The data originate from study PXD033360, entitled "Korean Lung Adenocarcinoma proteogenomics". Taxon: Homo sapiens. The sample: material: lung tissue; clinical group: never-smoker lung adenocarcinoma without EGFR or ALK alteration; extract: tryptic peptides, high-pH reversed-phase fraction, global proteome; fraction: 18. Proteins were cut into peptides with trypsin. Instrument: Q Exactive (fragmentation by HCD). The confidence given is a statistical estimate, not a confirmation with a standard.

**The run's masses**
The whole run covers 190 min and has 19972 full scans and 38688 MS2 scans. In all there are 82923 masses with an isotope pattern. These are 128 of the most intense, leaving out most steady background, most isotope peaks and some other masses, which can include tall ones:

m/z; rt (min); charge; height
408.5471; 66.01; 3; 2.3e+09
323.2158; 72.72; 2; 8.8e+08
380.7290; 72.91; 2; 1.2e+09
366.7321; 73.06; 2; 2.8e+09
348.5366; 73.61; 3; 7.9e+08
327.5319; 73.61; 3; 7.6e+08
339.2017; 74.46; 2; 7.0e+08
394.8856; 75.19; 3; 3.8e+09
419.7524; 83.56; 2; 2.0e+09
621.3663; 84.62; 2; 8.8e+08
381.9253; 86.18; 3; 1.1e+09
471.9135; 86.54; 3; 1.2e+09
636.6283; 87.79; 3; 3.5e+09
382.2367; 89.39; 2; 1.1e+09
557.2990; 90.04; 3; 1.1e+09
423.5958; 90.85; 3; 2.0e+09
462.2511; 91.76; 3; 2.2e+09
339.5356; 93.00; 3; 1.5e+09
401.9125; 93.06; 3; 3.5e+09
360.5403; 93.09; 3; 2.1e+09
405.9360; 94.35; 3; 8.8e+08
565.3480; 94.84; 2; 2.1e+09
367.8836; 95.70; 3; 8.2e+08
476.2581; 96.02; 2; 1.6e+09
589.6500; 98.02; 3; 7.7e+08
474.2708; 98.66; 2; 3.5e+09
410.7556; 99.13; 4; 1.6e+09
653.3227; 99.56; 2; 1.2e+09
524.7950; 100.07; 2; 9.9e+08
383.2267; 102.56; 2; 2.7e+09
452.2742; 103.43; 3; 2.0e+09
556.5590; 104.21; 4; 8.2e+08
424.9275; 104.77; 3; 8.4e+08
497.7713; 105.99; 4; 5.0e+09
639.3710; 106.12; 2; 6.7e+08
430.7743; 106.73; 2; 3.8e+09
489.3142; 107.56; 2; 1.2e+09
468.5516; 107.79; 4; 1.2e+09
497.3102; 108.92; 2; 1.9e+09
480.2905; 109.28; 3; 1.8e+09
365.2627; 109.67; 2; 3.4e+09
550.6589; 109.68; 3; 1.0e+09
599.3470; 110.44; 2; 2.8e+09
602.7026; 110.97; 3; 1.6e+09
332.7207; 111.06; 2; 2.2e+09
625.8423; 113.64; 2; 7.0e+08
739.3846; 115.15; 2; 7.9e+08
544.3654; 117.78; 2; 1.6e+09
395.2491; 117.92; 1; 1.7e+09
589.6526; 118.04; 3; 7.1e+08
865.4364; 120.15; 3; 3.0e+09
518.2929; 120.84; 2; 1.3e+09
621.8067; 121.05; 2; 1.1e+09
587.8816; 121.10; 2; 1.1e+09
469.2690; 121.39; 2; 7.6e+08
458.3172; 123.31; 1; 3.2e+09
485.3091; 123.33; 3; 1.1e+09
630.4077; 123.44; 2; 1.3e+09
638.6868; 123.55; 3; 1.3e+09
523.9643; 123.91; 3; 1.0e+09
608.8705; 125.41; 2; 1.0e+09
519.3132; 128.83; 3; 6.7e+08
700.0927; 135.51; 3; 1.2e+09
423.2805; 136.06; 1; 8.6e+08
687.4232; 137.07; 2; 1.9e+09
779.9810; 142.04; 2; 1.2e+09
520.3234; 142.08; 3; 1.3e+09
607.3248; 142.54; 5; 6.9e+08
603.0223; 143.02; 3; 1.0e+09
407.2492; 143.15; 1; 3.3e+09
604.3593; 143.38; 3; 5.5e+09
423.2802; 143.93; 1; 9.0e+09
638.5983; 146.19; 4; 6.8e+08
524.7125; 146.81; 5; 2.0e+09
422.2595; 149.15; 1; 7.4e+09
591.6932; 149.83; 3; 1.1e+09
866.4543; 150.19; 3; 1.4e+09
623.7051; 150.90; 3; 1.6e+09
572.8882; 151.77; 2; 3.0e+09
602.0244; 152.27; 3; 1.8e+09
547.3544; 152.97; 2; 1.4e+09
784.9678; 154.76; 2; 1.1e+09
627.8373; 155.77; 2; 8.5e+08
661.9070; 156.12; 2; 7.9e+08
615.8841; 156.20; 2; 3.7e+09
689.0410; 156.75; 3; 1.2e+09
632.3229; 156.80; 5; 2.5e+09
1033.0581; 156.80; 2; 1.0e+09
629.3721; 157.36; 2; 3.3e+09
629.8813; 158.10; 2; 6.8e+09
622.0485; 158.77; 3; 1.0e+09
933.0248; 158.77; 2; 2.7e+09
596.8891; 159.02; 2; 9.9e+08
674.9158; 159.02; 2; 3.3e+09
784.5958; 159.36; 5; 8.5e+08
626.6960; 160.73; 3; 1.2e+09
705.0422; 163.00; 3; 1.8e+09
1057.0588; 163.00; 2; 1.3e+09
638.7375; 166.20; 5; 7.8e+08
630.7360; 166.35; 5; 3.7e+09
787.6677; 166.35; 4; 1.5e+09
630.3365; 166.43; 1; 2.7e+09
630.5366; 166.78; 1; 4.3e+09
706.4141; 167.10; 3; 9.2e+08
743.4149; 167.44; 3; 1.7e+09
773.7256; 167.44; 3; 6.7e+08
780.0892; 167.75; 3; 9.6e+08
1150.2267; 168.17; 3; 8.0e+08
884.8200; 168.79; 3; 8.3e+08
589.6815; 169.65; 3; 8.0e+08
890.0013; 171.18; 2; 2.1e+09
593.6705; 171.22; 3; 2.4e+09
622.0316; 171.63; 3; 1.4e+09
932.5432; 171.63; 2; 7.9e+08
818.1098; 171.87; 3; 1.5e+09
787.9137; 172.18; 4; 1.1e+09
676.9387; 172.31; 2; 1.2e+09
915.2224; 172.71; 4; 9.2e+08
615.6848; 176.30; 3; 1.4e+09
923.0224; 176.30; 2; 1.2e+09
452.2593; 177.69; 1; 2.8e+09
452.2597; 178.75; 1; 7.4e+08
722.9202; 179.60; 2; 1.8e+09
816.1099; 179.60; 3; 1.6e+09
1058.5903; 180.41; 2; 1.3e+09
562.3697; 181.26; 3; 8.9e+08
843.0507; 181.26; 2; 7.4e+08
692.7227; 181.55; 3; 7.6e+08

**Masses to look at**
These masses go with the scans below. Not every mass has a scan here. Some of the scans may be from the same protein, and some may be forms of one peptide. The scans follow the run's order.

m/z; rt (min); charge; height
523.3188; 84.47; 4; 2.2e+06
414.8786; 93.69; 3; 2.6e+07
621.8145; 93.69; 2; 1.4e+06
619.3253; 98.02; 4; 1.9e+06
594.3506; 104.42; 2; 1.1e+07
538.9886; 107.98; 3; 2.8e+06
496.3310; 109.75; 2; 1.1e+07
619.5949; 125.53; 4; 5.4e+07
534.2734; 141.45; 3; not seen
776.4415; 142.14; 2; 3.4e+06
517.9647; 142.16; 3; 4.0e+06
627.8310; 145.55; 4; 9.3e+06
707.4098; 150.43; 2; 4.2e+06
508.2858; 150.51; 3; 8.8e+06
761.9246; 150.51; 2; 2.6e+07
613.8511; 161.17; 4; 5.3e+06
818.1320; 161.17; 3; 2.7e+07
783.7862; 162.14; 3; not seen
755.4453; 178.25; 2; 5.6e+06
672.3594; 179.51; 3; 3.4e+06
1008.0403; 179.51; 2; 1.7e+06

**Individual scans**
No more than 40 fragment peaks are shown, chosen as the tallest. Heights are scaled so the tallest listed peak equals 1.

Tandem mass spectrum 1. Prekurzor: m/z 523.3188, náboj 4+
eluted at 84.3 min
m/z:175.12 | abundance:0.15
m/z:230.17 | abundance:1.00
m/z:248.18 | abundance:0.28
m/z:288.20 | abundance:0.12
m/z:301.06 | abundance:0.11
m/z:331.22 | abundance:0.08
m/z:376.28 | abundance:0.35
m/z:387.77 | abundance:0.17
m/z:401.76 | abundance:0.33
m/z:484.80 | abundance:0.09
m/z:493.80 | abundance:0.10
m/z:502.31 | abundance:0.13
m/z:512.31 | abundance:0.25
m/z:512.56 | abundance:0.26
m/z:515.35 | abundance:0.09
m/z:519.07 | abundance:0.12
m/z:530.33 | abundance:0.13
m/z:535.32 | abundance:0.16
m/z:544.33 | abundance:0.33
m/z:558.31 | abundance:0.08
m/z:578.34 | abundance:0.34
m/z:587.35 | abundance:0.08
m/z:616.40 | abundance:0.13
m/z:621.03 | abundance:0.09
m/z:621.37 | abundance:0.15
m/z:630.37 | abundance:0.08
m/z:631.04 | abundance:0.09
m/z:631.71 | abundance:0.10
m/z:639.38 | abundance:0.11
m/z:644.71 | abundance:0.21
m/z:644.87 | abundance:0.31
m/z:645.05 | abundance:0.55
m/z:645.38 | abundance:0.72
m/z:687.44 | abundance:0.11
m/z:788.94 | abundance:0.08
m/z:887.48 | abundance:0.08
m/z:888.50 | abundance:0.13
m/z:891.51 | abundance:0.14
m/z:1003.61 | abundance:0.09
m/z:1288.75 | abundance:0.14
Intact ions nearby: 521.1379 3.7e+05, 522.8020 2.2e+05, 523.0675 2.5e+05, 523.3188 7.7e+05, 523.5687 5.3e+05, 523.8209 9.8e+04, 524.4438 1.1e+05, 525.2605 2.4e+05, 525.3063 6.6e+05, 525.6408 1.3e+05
Explained peaks:
230.17 → tag ion
331.22 → b1
376.28 → y1
401.76 → b3 2+
484.80 → b5-H2O 2+
493.80 → b5 2+
502.31 → y7 2+
515.35 → y2-NH3
519.07 → prec-NH3 4+
535.32 → b6-H2O 2+
544.33 → b6 2+
587.35 → y12 3+
616.40 → y3-NH3
644.87 → y10 2+
687.44 → y4-NH3
1003.61 → y7
1288.75 → y10
Top candidate: (+229.16)-TNK(+229.16)PSTPTTATRK(+229.16)
Estimated probability: 90%
Source protein: Spastin (SPAST, Q9UBP0)

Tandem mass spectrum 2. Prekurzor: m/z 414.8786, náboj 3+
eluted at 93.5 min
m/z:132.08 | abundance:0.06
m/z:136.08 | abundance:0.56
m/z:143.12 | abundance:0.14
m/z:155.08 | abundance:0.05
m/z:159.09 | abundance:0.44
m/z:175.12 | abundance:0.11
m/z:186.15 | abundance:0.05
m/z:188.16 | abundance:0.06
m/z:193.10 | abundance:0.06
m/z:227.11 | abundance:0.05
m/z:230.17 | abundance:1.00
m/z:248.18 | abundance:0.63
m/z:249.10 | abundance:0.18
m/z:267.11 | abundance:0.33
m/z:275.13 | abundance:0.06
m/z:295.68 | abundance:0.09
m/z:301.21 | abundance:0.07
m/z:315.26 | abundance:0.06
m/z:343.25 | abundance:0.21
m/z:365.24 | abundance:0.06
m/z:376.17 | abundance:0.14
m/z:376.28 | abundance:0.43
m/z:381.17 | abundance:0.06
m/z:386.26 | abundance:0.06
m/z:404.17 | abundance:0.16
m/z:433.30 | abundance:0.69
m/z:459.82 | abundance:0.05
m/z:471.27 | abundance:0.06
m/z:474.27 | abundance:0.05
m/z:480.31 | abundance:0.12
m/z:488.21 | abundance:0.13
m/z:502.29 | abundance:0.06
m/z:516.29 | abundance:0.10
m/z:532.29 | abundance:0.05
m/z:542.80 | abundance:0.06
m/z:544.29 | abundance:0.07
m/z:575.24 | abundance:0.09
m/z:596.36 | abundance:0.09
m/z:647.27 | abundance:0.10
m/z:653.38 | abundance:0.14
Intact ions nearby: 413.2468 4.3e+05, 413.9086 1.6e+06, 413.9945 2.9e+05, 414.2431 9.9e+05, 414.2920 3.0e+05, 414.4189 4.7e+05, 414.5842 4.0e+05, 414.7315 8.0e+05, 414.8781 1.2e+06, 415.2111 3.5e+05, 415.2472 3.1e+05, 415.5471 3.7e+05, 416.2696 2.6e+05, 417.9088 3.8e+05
Explained peaks:
136.08 → immonium Y
159.09 → immonium W
230.17 → tag ion
249.10 → b2-H2O
267.11 → b2
275.13 → int(HH)
376.17 → a3
376.28 → y1
381.17 → int(HWG)
404.17 → b3
433.30 → y2
596.36 → y3
647.27 → b5
653.38 → y4
Top candidate: (+42.01)-SHHWGYGK(+229.16)
Estimated probability: 99%
Source protein: Carbonic anhydrase 2 (CA2, P00918)

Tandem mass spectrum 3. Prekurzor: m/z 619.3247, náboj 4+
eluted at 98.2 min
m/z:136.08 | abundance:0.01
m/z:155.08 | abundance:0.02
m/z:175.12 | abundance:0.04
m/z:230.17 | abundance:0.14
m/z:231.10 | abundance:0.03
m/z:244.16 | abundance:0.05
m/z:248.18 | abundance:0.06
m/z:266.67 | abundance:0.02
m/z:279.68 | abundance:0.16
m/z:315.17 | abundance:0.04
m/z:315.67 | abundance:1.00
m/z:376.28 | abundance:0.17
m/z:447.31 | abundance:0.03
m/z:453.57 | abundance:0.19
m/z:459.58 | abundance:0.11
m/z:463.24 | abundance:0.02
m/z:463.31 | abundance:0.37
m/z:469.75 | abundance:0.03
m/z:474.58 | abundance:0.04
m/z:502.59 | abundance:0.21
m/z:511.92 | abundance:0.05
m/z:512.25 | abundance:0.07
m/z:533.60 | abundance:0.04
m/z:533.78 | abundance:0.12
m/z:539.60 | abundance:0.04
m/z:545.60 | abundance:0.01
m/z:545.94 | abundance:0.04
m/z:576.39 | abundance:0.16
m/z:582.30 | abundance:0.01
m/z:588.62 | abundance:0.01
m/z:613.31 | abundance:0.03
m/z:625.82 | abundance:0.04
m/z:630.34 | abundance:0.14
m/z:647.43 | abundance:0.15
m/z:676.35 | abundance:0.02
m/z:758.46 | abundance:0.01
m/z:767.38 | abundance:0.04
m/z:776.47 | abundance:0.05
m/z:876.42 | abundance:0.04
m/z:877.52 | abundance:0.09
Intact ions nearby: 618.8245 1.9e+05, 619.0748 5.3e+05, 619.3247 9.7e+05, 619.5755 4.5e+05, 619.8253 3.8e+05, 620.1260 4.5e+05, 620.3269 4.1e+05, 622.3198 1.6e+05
Explained peaks:
155.08 → int(PG)
230.17 → tag ion
231.10 → int(ET)
315.67 → b3 2+
376.28 → y1
463.31 → y2
469.75 → b7 2+
533.78 → b9 2+
576.39 → y3
582.30 → b10 2+
613.31 → b3-NH3
625.82 → b11 2+
630.34 → b3
647.43 → y4
758.46 → y5-H2O
776.47 → y5
877.52 → y6
Top candidate: (+229.16)-REDPGPGAGPSM(+15.99)AETEALSK(+229.16)
Estimated probability: 90%
Source protein: Isoform 3 of Protein HTATIP2 (HTATIP2, Q9BUP3-3)

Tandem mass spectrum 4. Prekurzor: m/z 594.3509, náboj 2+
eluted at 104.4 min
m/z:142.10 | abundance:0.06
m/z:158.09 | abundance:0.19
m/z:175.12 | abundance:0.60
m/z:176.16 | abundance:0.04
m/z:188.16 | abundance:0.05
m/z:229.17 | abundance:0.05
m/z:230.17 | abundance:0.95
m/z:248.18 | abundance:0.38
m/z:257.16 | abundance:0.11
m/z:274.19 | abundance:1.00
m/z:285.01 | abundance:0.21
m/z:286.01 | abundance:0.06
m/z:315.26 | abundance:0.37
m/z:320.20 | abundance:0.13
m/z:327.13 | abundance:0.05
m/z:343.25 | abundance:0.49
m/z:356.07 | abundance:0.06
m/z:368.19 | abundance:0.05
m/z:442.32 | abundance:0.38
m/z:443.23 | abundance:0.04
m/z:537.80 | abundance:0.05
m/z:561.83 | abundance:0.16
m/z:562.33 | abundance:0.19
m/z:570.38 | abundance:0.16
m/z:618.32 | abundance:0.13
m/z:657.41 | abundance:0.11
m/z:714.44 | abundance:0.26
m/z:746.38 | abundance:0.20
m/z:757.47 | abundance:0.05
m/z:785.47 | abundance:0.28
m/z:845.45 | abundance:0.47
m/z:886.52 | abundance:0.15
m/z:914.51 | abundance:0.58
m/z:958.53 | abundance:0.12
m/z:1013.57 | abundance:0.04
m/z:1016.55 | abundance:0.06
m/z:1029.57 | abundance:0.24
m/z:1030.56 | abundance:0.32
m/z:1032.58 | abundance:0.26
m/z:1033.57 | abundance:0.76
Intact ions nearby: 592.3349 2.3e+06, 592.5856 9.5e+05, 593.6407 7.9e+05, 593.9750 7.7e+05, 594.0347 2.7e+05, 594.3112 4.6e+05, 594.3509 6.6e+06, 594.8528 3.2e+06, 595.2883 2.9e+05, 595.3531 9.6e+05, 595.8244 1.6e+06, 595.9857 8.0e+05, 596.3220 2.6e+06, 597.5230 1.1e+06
Explained peaks:
158.09 → y1-NH3
175.12 → y1
230.17 → tag ion
257.16 → y2-NH3
274.19 → y2
315.26 → a1
343.25 → b1
442.32 → b2
570.38 → b3
618.32 → y6
657.41 → b4
714.44 → b5
746.38 → y7
757.47 → a6
785.47 → b6
845.45 → y8
886.52 → a7
914.51 → b7
1013.57 → b8
Top candidate: (+229.16)-LVQSGAEVR
Estimated probability: 99%
Source protein: Immunoglobulin epsilon heavy chain (P0DOX4)

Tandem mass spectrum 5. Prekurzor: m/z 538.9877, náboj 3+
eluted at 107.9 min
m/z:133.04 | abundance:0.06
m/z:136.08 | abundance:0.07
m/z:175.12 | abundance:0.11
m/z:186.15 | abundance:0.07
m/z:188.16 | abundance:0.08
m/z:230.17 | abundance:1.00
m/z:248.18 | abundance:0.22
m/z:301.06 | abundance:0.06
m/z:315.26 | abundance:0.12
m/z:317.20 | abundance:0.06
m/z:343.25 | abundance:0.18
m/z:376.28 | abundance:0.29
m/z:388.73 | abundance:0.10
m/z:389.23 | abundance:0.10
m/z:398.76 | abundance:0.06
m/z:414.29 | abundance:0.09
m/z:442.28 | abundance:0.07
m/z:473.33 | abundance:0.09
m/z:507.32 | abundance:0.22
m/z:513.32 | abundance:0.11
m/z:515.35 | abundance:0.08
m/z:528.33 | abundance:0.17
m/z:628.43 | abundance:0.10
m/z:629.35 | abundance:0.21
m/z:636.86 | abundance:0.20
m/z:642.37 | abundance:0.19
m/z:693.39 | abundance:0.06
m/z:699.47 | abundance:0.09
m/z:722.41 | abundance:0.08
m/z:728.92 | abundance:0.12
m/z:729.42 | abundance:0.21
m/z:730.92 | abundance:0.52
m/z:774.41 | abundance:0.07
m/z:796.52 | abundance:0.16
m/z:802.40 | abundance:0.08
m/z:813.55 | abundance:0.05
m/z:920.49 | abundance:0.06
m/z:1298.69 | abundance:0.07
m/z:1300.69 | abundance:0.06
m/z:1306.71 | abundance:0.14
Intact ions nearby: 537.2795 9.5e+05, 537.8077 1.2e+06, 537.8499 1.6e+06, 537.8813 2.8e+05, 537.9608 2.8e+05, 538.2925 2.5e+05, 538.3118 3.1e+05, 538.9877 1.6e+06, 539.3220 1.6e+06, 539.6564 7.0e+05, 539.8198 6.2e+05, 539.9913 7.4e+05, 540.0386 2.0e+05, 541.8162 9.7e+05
Explained peaks:
133.04 → immonium C(cam)
230.17 → tag ion
315.26 → a1
343.25 → b1
376.28 → y1
398.76 → y5-NH3 2+
414.29 → b2
515.35 → y2-NH3
528.33 → b3
628.43 → y3-NH3
636.86 → y9 2+
642.37 → b4
699.47 → y4-NH3
774.41 → a5
796.52 → y5-NH3
802.40 → b5
813.55 → y5
Top candidate: (+229.16)-LANNC(+57.02)PALRK(+229.16)
Estimated probability: 99%
Source protein: Large ribosomal subunit protein eL30 (RPL30, P62888)

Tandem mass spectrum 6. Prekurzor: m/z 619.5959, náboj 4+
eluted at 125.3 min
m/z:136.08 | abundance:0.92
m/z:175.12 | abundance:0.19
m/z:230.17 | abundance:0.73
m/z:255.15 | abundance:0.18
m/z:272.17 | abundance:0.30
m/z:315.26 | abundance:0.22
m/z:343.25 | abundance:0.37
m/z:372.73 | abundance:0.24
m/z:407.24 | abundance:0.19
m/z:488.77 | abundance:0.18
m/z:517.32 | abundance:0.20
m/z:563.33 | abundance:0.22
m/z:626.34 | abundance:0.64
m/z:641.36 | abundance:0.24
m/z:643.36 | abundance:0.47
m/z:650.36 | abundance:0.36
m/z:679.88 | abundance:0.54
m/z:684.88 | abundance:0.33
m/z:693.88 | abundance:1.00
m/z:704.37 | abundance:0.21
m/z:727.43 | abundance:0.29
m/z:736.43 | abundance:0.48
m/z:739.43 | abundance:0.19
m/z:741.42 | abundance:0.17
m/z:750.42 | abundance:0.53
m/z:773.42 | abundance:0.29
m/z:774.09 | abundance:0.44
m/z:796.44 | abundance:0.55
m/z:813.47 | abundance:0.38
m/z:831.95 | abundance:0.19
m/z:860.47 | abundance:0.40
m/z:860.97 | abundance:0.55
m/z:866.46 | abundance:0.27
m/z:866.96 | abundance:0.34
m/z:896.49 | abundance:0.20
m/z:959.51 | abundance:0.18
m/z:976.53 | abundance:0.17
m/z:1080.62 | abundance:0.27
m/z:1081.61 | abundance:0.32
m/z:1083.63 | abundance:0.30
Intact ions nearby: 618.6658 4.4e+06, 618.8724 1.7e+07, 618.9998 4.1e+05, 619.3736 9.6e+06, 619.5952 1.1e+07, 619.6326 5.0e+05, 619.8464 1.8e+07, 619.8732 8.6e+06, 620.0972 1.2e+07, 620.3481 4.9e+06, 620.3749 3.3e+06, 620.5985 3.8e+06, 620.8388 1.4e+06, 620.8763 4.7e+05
Explained peaks:
136.08 → immonium Y
175.12 → y1
230.17 → tag ion
255.15 → y2-NH3
272.17 → y2
315.26 → a1
343.25 → b1
372.73 → b5 2+
407.24 → y8 2+
488.77 → y9 2+
517.32 → b3
563.33 → b10 2+
626.34 → y6-NH3
641.36 → b12-H2O 2+
643.36 → y6
650.36 → b12 2+
684.88 → b13-H2O 2+
693.88 → b13 2+
704.37 → y14 2+
727.43 → b5-NH3
739.43 → y7-NH3
741.42 → b14-H2O 2+
750.42 → b14 2+
796.44 → y8-NH3
813.47 → y8
831.95 → b15 2+
860.47 → b16 2+
860.97 → b16 2+ 13C
866.46 → y18 2+
866.96 → y18 2+ 13C
959.51 → y9-NH3
976.53 → y9
Top candidate: (+229.16)-LSSARPGGLGSSSLYGLGASRPR
Estimated probability: 99%
Source protein: Keratin, type II cytoskeletal 7 (KRT7, P08729) (or a close relative)

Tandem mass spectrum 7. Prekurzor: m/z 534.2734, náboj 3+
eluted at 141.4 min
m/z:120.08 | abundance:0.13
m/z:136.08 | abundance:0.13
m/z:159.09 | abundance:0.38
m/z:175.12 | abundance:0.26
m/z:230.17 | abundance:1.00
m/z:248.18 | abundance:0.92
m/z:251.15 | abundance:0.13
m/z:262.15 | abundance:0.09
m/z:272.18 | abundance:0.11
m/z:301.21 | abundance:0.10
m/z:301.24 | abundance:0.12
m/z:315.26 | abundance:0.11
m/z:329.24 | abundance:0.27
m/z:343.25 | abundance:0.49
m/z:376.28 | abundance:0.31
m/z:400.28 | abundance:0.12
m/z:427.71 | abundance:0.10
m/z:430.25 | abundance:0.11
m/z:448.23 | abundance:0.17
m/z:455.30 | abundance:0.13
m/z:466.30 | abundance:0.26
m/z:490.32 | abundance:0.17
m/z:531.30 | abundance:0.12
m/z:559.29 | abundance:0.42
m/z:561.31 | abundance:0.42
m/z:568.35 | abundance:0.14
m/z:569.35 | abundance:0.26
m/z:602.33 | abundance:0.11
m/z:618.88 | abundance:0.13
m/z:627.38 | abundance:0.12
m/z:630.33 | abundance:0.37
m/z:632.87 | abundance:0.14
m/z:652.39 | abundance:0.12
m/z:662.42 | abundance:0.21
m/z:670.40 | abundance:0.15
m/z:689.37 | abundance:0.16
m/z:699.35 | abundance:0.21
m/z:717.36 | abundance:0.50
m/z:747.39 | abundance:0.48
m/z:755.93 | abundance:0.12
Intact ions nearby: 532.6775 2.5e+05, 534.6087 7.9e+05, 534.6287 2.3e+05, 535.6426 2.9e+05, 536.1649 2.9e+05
Explained peaks:
159.09 → immonium W
175.12 → y1
230.17 → tag ion
262.15 → y2
301.21 → b1
427.71 → b6 2+
430.25 → b2
448.23 → y3
531.30 → a3
559.29 → b3
561.31 → y4
602.33 → a4
630.33 → b4
689.37 → a5
699.35 → b5-H2O
717.36 → b5
747.39 → y5
Top candidate: (+229.16)-AEEASHWLWSR
Estimated probability: 99%
Source protein: Plexin-B2 (PLXNB2, O15031)

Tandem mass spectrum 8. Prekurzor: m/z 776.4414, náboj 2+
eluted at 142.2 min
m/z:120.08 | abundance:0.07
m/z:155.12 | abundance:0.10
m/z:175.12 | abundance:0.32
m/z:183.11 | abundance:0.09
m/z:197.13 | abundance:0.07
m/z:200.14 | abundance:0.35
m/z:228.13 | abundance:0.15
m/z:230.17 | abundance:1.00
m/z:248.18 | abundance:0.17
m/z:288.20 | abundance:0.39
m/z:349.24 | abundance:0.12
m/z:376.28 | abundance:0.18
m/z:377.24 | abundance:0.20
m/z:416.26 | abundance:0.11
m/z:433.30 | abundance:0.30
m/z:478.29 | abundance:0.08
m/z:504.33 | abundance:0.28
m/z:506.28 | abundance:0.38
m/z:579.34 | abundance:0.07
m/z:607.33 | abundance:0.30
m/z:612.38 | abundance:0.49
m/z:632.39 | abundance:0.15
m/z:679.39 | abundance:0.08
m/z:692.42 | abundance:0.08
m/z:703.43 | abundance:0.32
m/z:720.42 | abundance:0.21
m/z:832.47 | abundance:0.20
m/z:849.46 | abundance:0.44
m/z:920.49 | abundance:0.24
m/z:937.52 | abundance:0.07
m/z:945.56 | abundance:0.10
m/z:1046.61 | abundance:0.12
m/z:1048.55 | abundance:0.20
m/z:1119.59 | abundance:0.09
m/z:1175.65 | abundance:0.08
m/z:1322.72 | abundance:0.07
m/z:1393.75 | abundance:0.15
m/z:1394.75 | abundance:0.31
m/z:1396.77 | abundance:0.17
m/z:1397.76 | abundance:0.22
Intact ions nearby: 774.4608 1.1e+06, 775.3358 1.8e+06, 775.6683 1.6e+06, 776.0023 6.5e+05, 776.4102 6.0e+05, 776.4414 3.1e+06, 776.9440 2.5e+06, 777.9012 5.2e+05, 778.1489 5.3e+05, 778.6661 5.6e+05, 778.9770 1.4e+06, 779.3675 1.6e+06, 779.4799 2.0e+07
Explained peaks:
120.08 → immonium F
230.17 → tag ion
349.24 → a1
376.28 → y1
377.24 → b1
433.30 → y2
478.29 → a2
504.33 → y3
506.28 → b2
579.34 → a3
607.33 → b3
632.39 → y4
692.42 → a4
703.43 → y5
720.42 → b4
832.47 → y6
849.46 → b5
920.49 → b6
945.56 → y7
1046.61 → y8
1048.55 → b7
1119.59 → b8
1175.65 → y9
Top candidate: (+229.16)-FETLQ(+0.98)AQAGK(+229.16)
Estimated probability: 99%
Source protein: Keratin, type II cytoskeletal 7 (KRT7, P08729) (or a close relative)

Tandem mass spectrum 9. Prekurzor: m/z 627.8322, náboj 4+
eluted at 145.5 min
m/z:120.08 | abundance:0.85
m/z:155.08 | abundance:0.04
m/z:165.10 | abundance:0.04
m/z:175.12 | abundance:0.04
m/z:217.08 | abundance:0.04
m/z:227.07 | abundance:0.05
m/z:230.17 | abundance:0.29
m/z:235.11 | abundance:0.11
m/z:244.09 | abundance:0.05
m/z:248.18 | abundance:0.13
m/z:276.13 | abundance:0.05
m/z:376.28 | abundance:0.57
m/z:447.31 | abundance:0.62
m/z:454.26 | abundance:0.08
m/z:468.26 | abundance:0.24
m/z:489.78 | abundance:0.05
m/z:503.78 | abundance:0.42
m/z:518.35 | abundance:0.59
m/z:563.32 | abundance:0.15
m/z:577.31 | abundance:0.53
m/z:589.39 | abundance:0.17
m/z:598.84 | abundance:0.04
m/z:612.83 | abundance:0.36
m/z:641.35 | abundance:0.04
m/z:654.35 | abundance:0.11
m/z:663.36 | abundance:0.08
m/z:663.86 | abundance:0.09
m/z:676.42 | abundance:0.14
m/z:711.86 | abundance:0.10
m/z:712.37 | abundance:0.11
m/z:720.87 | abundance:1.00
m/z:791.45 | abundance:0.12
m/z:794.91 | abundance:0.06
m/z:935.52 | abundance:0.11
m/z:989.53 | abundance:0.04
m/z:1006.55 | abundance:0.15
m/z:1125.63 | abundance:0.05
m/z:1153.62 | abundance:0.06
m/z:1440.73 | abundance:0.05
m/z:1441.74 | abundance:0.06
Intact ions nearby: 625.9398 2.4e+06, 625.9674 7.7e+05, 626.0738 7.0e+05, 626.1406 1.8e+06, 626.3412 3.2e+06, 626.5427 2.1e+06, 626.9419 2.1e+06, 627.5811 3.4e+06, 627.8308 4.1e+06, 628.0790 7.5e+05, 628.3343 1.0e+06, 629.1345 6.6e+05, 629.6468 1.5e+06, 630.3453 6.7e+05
Explained peaks:
120.08 → immonium F
217.08 → int(SE)
230.17 → tag ion
244.09 → int(QD)
276.13 → int(FQ)
376.28 → y1
447.31 → y2
468.26 → b6 2+
503.78 → b7 2+
518.35 → y3
577.31 → b8 2+
589.39 → y4
612.83 → b9 2+
654.35 → b10-H2O 2+
663.36 → b10 2+
663.86 → b10 2+ 13C
676.42 → y5
711.86 → b11-H2O 2+
712.37 → b11-H2O 2+ 13C
720.87 → b11 2+
791.45 → y6
935.52 → b6
989.53 → b7-NH3
1006.55 → b7
1125.63 → a8
1153.62 → b8
1440.73 → b11
1441.74 → b11 13C
Top candidate: (+229.16)-RLYGSEAFATDFQDSAAAK(+229.16) selected as M+2
Estimated probability: 99%
Source protein: Alpha-1-antichymotrypsin (SERPINA3, P01011)

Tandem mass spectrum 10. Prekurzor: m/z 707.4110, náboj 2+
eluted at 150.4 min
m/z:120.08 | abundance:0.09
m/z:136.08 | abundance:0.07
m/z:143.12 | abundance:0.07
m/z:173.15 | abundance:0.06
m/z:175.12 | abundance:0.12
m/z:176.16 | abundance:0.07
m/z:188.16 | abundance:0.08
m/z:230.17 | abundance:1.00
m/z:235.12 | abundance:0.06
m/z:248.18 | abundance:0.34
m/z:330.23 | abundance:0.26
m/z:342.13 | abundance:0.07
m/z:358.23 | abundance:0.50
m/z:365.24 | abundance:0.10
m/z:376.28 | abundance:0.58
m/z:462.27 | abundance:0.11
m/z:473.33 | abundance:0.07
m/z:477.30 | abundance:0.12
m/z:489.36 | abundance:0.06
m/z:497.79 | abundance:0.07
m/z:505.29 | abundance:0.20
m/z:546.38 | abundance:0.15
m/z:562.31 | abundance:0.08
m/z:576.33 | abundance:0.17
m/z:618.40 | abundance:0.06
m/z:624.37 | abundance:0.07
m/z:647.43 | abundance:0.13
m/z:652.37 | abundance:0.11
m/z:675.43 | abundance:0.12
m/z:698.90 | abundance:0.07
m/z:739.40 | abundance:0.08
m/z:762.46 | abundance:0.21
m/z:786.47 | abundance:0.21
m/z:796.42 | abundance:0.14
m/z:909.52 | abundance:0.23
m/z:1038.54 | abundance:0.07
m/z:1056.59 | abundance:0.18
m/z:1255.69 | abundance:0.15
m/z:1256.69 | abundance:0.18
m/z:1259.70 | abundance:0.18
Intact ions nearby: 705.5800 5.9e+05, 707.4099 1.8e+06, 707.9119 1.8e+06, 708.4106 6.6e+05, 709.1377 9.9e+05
Explained peaks:
120.08 → immonium F
230.17 → tag ion
330.23 → a1
358.23 → b1
376.28 → y1
477.30 → a2
618.40 → y3
624.37 → a3
652.37 → b3
675.43 → y4
698.90 → prec-NH3 2+
739.40 → b4
762.46 → y5
796.42 → b5
1038.54 → b7
1056.59 → y7
Top candidate: (+229.16)-QFFSGIEK(+229.16)
Estimated probability: 99%
Source protein: Protein FAM98A (FAM98A, Q8NCA5)

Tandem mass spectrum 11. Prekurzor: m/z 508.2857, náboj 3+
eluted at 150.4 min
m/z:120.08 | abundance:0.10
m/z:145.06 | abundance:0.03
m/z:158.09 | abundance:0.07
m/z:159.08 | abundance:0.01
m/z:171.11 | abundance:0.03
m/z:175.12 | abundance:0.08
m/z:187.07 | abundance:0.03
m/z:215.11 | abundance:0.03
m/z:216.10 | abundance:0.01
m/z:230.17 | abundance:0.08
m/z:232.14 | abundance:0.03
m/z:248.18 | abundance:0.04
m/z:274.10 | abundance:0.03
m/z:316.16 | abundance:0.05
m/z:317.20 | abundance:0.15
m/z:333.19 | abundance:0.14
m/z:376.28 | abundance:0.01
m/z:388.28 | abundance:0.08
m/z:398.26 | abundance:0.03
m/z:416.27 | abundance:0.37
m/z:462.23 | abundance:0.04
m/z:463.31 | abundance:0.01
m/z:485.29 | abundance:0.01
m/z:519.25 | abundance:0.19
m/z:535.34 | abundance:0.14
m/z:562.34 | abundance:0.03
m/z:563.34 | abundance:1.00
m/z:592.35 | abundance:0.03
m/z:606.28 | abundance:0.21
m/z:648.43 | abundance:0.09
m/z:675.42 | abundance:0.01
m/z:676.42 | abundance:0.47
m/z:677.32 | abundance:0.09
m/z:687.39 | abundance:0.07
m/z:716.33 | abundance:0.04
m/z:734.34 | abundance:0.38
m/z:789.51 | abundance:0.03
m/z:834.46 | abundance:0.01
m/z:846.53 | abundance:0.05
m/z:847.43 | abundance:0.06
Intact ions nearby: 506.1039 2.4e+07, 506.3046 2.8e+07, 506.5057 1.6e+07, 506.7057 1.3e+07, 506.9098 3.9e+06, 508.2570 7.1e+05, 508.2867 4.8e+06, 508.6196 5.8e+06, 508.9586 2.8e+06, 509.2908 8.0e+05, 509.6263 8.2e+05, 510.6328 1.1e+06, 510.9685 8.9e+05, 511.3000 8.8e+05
Explained peaks:
120.08 → immonium F
145.06 → int(SG)
158.09 → y1-NH3
159.08 → int(AS)
171.11 → int(LG)
175.12 → y1
187.07 → int(GE)
215.11 → y2-NH3
216.10 → int(GAS)
230.17 → tag ion
232.14 → y2
274.10 → int(SGE)
316.16 → y3-NH3
317.20 → b1
333.19 → y3
388.28 → a2
398.26 → b2-H2O
416.27 → b2
462.23 → y4
519.25 → y5
535.34 → a3
563.34 → b3
606.28 → y6
648.43 → a4
676.42 → b4
677.32 → y7
716.33 → y8-H2O
734.34 → y8
789.51 → b5
846.53 → b6
847.43 → y9
Top candidate: (+229.16)-SVFILGASGETGR
Estimated probability: 99%
Source protein: Isoform 3 of Protein HTATIP2 (HTATIP2, Q9BUP3-3) (or a close relative)

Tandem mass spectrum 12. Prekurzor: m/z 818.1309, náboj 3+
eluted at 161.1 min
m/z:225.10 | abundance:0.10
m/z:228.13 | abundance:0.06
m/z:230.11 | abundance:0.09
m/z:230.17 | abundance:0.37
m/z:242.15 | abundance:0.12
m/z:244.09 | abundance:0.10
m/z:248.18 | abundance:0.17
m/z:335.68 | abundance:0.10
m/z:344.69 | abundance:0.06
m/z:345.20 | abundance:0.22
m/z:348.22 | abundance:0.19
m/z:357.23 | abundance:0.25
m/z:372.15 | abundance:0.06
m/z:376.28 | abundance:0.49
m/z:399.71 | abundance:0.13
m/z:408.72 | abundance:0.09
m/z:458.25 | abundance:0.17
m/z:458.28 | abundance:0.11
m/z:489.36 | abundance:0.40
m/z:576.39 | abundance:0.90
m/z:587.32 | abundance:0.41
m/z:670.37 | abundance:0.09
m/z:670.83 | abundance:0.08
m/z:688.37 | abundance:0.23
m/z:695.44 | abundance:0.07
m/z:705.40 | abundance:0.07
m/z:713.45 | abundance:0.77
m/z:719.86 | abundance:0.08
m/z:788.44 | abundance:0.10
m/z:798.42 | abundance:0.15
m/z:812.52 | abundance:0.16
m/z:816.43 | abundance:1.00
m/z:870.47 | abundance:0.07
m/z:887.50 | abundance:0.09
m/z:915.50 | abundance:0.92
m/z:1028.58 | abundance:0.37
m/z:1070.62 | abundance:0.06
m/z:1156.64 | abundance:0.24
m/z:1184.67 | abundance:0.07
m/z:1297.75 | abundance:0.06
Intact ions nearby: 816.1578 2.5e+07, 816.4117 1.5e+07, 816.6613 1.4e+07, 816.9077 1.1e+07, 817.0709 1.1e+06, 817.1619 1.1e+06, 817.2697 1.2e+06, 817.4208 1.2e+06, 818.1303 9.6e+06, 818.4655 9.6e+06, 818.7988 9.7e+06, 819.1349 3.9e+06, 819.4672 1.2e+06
Explained peaks:
225.10 → int(HS)
228.13 → int(QV)
230.11 → int(TQ)
230.17 → tag ion
242.15 → int(IQ)
244.09 → int(NE)
345.20 → b1
348.22 → y4-H2O 2+
357.23 → y4 2+
372.15 → int(NEQ)
376.28 → y1
458.28 → b2
489.36 → y2
576.39 → y3
587.32 → b3
688.37 → b4
695.44 → y4-H2O
713.45 → y4
788.44 → a5
798.42 → b5-H2O
812.52 → y5
816.43 → b5
887.50 → a6
915.50 → b6
1028.58 → b7
1156.64 → b8
Top candidate: (+229.16)-DLETQVIQLNEQVHSLK(+229.16)
Estimated probability: 99%
Source protein: Microtubule-associated protein RP/EB family member 2 (MAPRE2, Q15555)

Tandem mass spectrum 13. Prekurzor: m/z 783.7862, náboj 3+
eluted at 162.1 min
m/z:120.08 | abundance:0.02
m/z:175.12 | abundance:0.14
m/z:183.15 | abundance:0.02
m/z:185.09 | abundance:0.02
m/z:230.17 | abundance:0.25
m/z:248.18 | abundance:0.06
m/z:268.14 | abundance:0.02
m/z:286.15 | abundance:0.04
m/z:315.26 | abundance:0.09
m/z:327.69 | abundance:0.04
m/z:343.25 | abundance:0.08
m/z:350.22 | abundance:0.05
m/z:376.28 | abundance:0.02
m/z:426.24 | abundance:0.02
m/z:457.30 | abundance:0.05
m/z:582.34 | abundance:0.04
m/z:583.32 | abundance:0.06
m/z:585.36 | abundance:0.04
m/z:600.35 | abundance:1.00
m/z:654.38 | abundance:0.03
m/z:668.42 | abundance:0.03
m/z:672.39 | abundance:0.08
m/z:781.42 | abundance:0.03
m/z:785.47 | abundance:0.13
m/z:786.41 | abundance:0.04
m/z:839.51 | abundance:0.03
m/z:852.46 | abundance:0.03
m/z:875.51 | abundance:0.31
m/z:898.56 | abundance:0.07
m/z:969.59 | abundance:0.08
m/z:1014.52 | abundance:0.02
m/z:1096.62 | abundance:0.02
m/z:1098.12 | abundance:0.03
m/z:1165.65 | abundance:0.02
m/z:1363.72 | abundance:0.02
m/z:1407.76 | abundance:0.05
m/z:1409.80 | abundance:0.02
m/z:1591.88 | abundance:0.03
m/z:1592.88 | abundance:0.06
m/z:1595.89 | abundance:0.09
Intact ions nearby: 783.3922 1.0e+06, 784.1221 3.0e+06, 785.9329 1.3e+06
Explained peaks:
175.12 → y1
185.09 → int(PS)
230.17 → tag ion
286.15 → y2-NH3
315.26 → a1
343.25 → b1
426.24 → int(PSLQ)
457.30 → b2
582.34 → y5-H2O
583.32 → y5-NH3
585.36 → b3
600.35 → y5
654.38 → b4-H2O
668.42 → b10 2+
672.39 → b4
785.47 → b5
786.41 → y7
875.51 → b14 2+
898.56 → b6
969.59 → b7
1014.52 → y9
1363.72 → y12-NH3
Top candidate: (+229.16)-INQSLLAPLRLDADPSLQR
Estimated probability: 99%
Source protein: Keratin, type II cytoskeletal 7 (KRT7, P08729) (or a close relative)

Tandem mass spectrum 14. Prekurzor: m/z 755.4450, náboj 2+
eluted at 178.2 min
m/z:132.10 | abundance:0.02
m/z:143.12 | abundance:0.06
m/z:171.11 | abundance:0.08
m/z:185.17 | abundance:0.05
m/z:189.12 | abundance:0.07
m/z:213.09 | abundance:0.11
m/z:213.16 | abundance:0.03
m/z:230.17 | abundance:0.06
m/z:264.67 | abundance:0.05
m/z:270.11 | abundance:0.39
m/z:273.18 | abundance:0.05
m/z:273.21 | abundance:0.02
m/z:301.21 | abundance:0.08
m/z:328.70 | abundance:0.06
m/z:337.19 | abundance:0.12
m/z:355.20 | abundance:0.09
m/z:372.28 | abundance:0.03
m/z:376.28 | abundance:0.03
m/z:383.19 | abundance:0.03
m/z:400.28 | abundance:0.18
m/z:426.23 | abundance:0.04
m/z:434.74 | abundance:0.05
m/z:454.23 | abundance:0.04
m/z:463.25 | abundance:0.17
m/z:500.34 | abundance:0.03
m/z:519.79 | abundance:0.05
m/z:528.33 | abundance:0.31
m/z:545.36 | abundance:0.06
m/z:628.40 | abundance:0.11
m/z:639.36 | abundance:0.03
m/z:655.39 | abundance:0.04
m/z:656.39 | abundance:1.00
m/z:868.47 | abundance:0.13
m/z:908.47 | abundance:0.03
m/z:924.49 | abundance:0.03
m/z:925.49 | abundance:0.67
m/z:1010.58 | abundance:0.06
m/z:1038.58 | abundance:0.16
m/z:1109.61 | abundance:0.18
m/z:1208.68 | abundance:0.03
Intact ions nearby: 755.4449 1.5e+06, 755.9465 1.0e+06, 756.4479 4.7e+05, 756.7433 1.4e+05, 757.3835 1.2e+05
Explained peaks:
132.10 → y1
171.11 → y2-H2O
185.17 → int(VL-CO)
189.12 → y2
213.09 → int(PD)
213.16 → int(VL)
230.17 → tag ion
270.11 → int(PDG)
273.21 → a1
301.21 → b1
372.28 → a2
383.19 → int(PDGL)
400.28 → b2
454.23 → int(PDGLA)
500.34 → a3
528.33 → b3
628.40 → a4
639.36 → b4-NH3
656.39 → b4
868.47 → b6
908.47 → b7-NH3
925.49 → b7
1010.58 → a8
1038.58 → b8
1109.61 → b9
1208.68 → b10
Top candidate: (+229.16)-AVQQPDGLAVLGI
Estimated probability: 99%
Source protein: Carbonic anhydrase 2 (CA2, P00918)

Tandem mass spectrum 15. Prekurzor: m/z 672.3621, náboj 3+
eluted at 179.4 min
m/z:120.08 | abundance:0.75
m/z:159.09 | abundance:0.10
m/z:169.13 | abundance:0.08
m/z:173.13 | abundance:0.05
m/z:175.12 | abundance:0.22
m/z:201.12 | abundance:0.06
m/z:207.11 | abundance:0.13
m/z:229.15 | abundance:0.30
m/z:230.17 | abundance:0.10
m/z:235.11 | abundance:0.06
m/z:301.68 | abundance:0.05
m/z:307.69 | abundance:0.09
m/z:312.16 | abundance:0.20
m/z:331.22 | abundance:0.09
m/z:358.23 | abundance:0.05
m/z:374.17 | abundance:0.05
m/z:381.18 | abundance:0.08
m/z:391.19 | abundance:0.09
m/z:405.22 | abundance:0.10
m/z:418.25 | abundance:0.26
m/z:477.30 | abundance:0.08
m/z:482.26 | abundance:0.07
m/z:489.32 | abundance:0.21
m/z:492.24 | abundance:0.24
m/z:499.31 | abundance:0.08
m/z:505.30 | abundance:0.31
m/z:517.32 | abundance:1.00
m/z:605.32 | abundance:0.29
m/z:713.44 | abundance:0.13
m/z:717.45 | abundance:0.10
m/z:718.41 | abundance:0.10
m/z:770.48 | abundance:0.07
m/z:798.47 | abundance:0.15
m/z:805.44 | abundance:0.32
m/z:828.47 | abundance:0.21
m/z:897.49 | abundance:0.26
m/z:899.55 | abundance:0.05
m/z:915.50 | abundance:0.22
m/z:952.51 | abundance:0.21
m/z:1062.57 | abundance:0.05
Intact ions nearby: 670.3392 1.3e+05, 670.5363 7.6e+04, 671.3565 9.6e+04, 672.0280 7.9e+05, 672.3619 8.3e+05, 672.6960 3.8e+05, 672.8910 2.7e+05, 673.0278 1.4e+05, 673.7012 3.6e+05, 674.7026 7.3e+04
Explained peaks:
120.08 → immonium F
173.13 → int(SL-CO)
175.12 → y1
201.12 → int(SL)
207.11 → int(SF-CO)
230.17 → tag ion
235.11 → int(SF)
312.16 → int(PVD)
331.22 → b1
374.17 → y3-NH3
391.19 → y3
418.25 → b2
489.32 → a3
492.24 → y4
499.31 → b3-H2O
517.32 → b3
605.32 → y5
713.44 → b5
718.41 → y6
805.44 → y7
828.47 → b6
897.49 → b7-H2O
915.50 → b7
952.51 → y8
1062.57 → b8
Top candidate: (+229.16)-TSVPVDSFFSLLTSER selected as M+1
Estimated probability: 99%
Source protein: Acyl-CoA dehydrogenase family member 10 (ACAD10, Q6JQN1)

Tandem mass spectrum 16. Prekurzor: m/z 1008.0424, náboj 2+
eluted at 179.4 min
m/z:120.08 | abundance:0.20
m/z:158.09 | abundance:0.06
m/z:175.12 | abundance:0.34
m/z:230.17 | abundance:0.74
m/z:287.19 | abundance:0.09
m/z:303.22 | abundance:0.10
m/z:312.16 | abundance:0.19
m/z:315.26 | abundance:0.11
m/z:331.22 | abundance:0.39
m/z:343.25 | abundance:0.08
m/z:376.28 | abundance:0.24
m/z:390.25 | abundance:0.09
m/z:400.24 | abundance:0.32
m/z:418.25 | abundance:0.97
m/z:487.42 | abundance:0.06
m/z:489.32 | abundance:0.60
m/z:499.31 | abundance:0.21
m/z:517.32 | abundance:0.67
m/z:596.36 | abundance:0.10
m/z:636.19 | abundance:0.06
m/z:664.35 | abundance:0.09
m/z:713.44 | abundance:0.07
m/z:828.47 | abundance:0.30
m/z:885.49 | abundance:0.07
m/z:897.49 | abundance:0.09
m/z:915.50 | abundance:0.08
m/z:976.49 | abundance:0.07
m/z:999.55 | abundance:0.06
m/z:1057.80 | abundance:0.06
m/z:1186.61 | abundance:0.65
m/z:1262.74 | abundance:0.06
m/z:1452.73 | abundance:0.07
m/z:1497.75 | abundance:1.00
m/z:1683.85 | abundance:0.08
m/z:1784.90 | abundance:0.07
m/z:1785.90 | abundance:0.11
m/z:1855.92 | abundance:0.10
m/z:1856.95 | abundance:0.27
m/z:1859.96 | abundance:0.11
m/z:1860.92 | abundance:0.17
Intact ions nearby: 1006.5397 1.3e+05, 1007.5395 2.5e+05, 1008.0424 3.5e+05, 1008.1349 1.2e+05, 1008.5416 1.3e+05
Explained peaks:
120.08 → immonium F
158.09 → y1-NH3
175.12 → y1
230.17 → tag ion
303.22 → a1
312.16 → int(PVD)
331.22 → b1
390.25 → a2
400.24 → b2-H2O
418.25 → b2
489.32 → a3
499.31 → b3-H2O
517.32 → b3
596.36 → b4-H2O
713.44 → b5
828.47 → b6
897.49 → b7-H2O
915.50 → b7
1186.61 → y10
1497.75 → y13
1683.85 → y15
Top candidate: (+229.16)-TSVPVDSFFSLLTSER selected as M+1
Estimated probability: 90%
Source protein: Acyl-CoA dehydrogenase family member 10 (ACAD10, Q6JQN1)

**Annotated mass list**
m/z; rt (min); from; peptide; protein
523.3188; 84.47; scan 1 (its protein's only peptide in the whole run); (+229.16)-TNK(+229.16)PSTPTTATRK(+229.16); SPAST (rests on one peptide)
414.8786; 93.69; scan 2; (+42.01)-SHHWGYGK(+229.16); CA2
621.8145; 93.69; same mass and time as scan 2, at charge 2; (+42.01)-SHHWGYGK(+229.16); CA2
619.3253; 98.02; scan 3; (+229.16)-REDPGPGAGPSM(+15.99)AETEALSK(+229.16); HTATIP2
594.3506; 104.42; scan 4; (+229.16)-LVQSGAEVR; Immunoglobulin epsilon heavy chain (P0DOX4)
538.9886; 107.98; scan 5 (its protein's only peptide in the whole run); (+229.16)-LANNC(+57.02)PALRK(+229.16); RPL30 (rests on one peptide)
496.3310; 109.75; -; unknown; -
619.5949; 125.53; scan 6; (+229.16)-LSSARPGGLGSSSLYGLGASRPR; KRT7 (or a close relative)
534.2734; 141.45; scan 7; (+229.16)-AEEASHWLWSR; PLXNB2
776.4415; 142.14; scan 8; (+229.16)-FETLQ(+0.98)AQAGK(+229.16); KRT7 (or a close relative)
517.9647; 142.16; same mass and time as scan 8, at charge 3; (+229.16)-FETLQ(+0.98)AQAGK(+229.16); KRT7 (or a close relative)
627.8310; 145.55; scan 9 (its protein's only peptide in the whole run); (+229.16)-RLYGSEAFATDFQDSAAAK(+229.16) selected as M+2; SERPINA3 (rests on one peptide)
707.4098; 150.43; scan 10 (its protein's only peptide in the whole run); (+229.16)-QFFSGIEK(+229.16); FAM98A (rests on one peptide)
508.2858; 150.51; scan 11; (+229.16)-SVFILGASGETGR; HTATIP2 (or a close relative)
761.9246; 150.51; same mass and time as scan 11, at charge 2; (+229.16)-SVFILGASGETGR; HTATIP2 (or a close relative)
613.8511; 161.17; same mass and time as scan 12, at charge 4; (+229.16)-DLETQVIQLNEQVHSLK(+229.16); MAPRE2
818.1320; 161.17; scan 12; (+229.16)-DLETQVIQLNEQVHSLK(+229.16); MAPRE2
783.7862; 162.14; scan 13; (+229.16)-INQSLLAPLRLDADPSLQR; KRT7 (or a close relative)
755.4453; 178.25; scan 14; (+229.16)-AVQQPDGLAVLGI; CA2
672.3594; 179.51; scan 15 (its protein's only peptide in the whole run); (+229.16)-TSVPVDSFFSLLTSER selected as M+1; ACAD10 (rests on one peptide)
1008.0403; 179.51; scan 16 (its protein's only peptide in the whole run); (+229.16)-TSVPVDSFFSLLTSER selected as M+1; ACAD10 (rests on one peptide)

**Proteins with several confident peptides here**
- Scans 2 and 14: 2 peptides of Carbonic anhydrase 2 (CA2, P00918). These scans cover residues 2-9 and 133-145 of its 260 residues.
- Scans 3 and 11: 2 peptides of Isoform 3 of Protein HTATIP2 (HTATIP2, Q9BUP3-3). These scans cover residues 24-43 and 54-66 of its 276 residues. 1 of the peptides could also come from a close relative.
- Scans 6, 8 and 13: 3 peptides of Keratin, type II cytoskeletal 7 (KRT7, P08729). These scans cover residues 26-48, 68-86 and 287-296 of its 469 residues.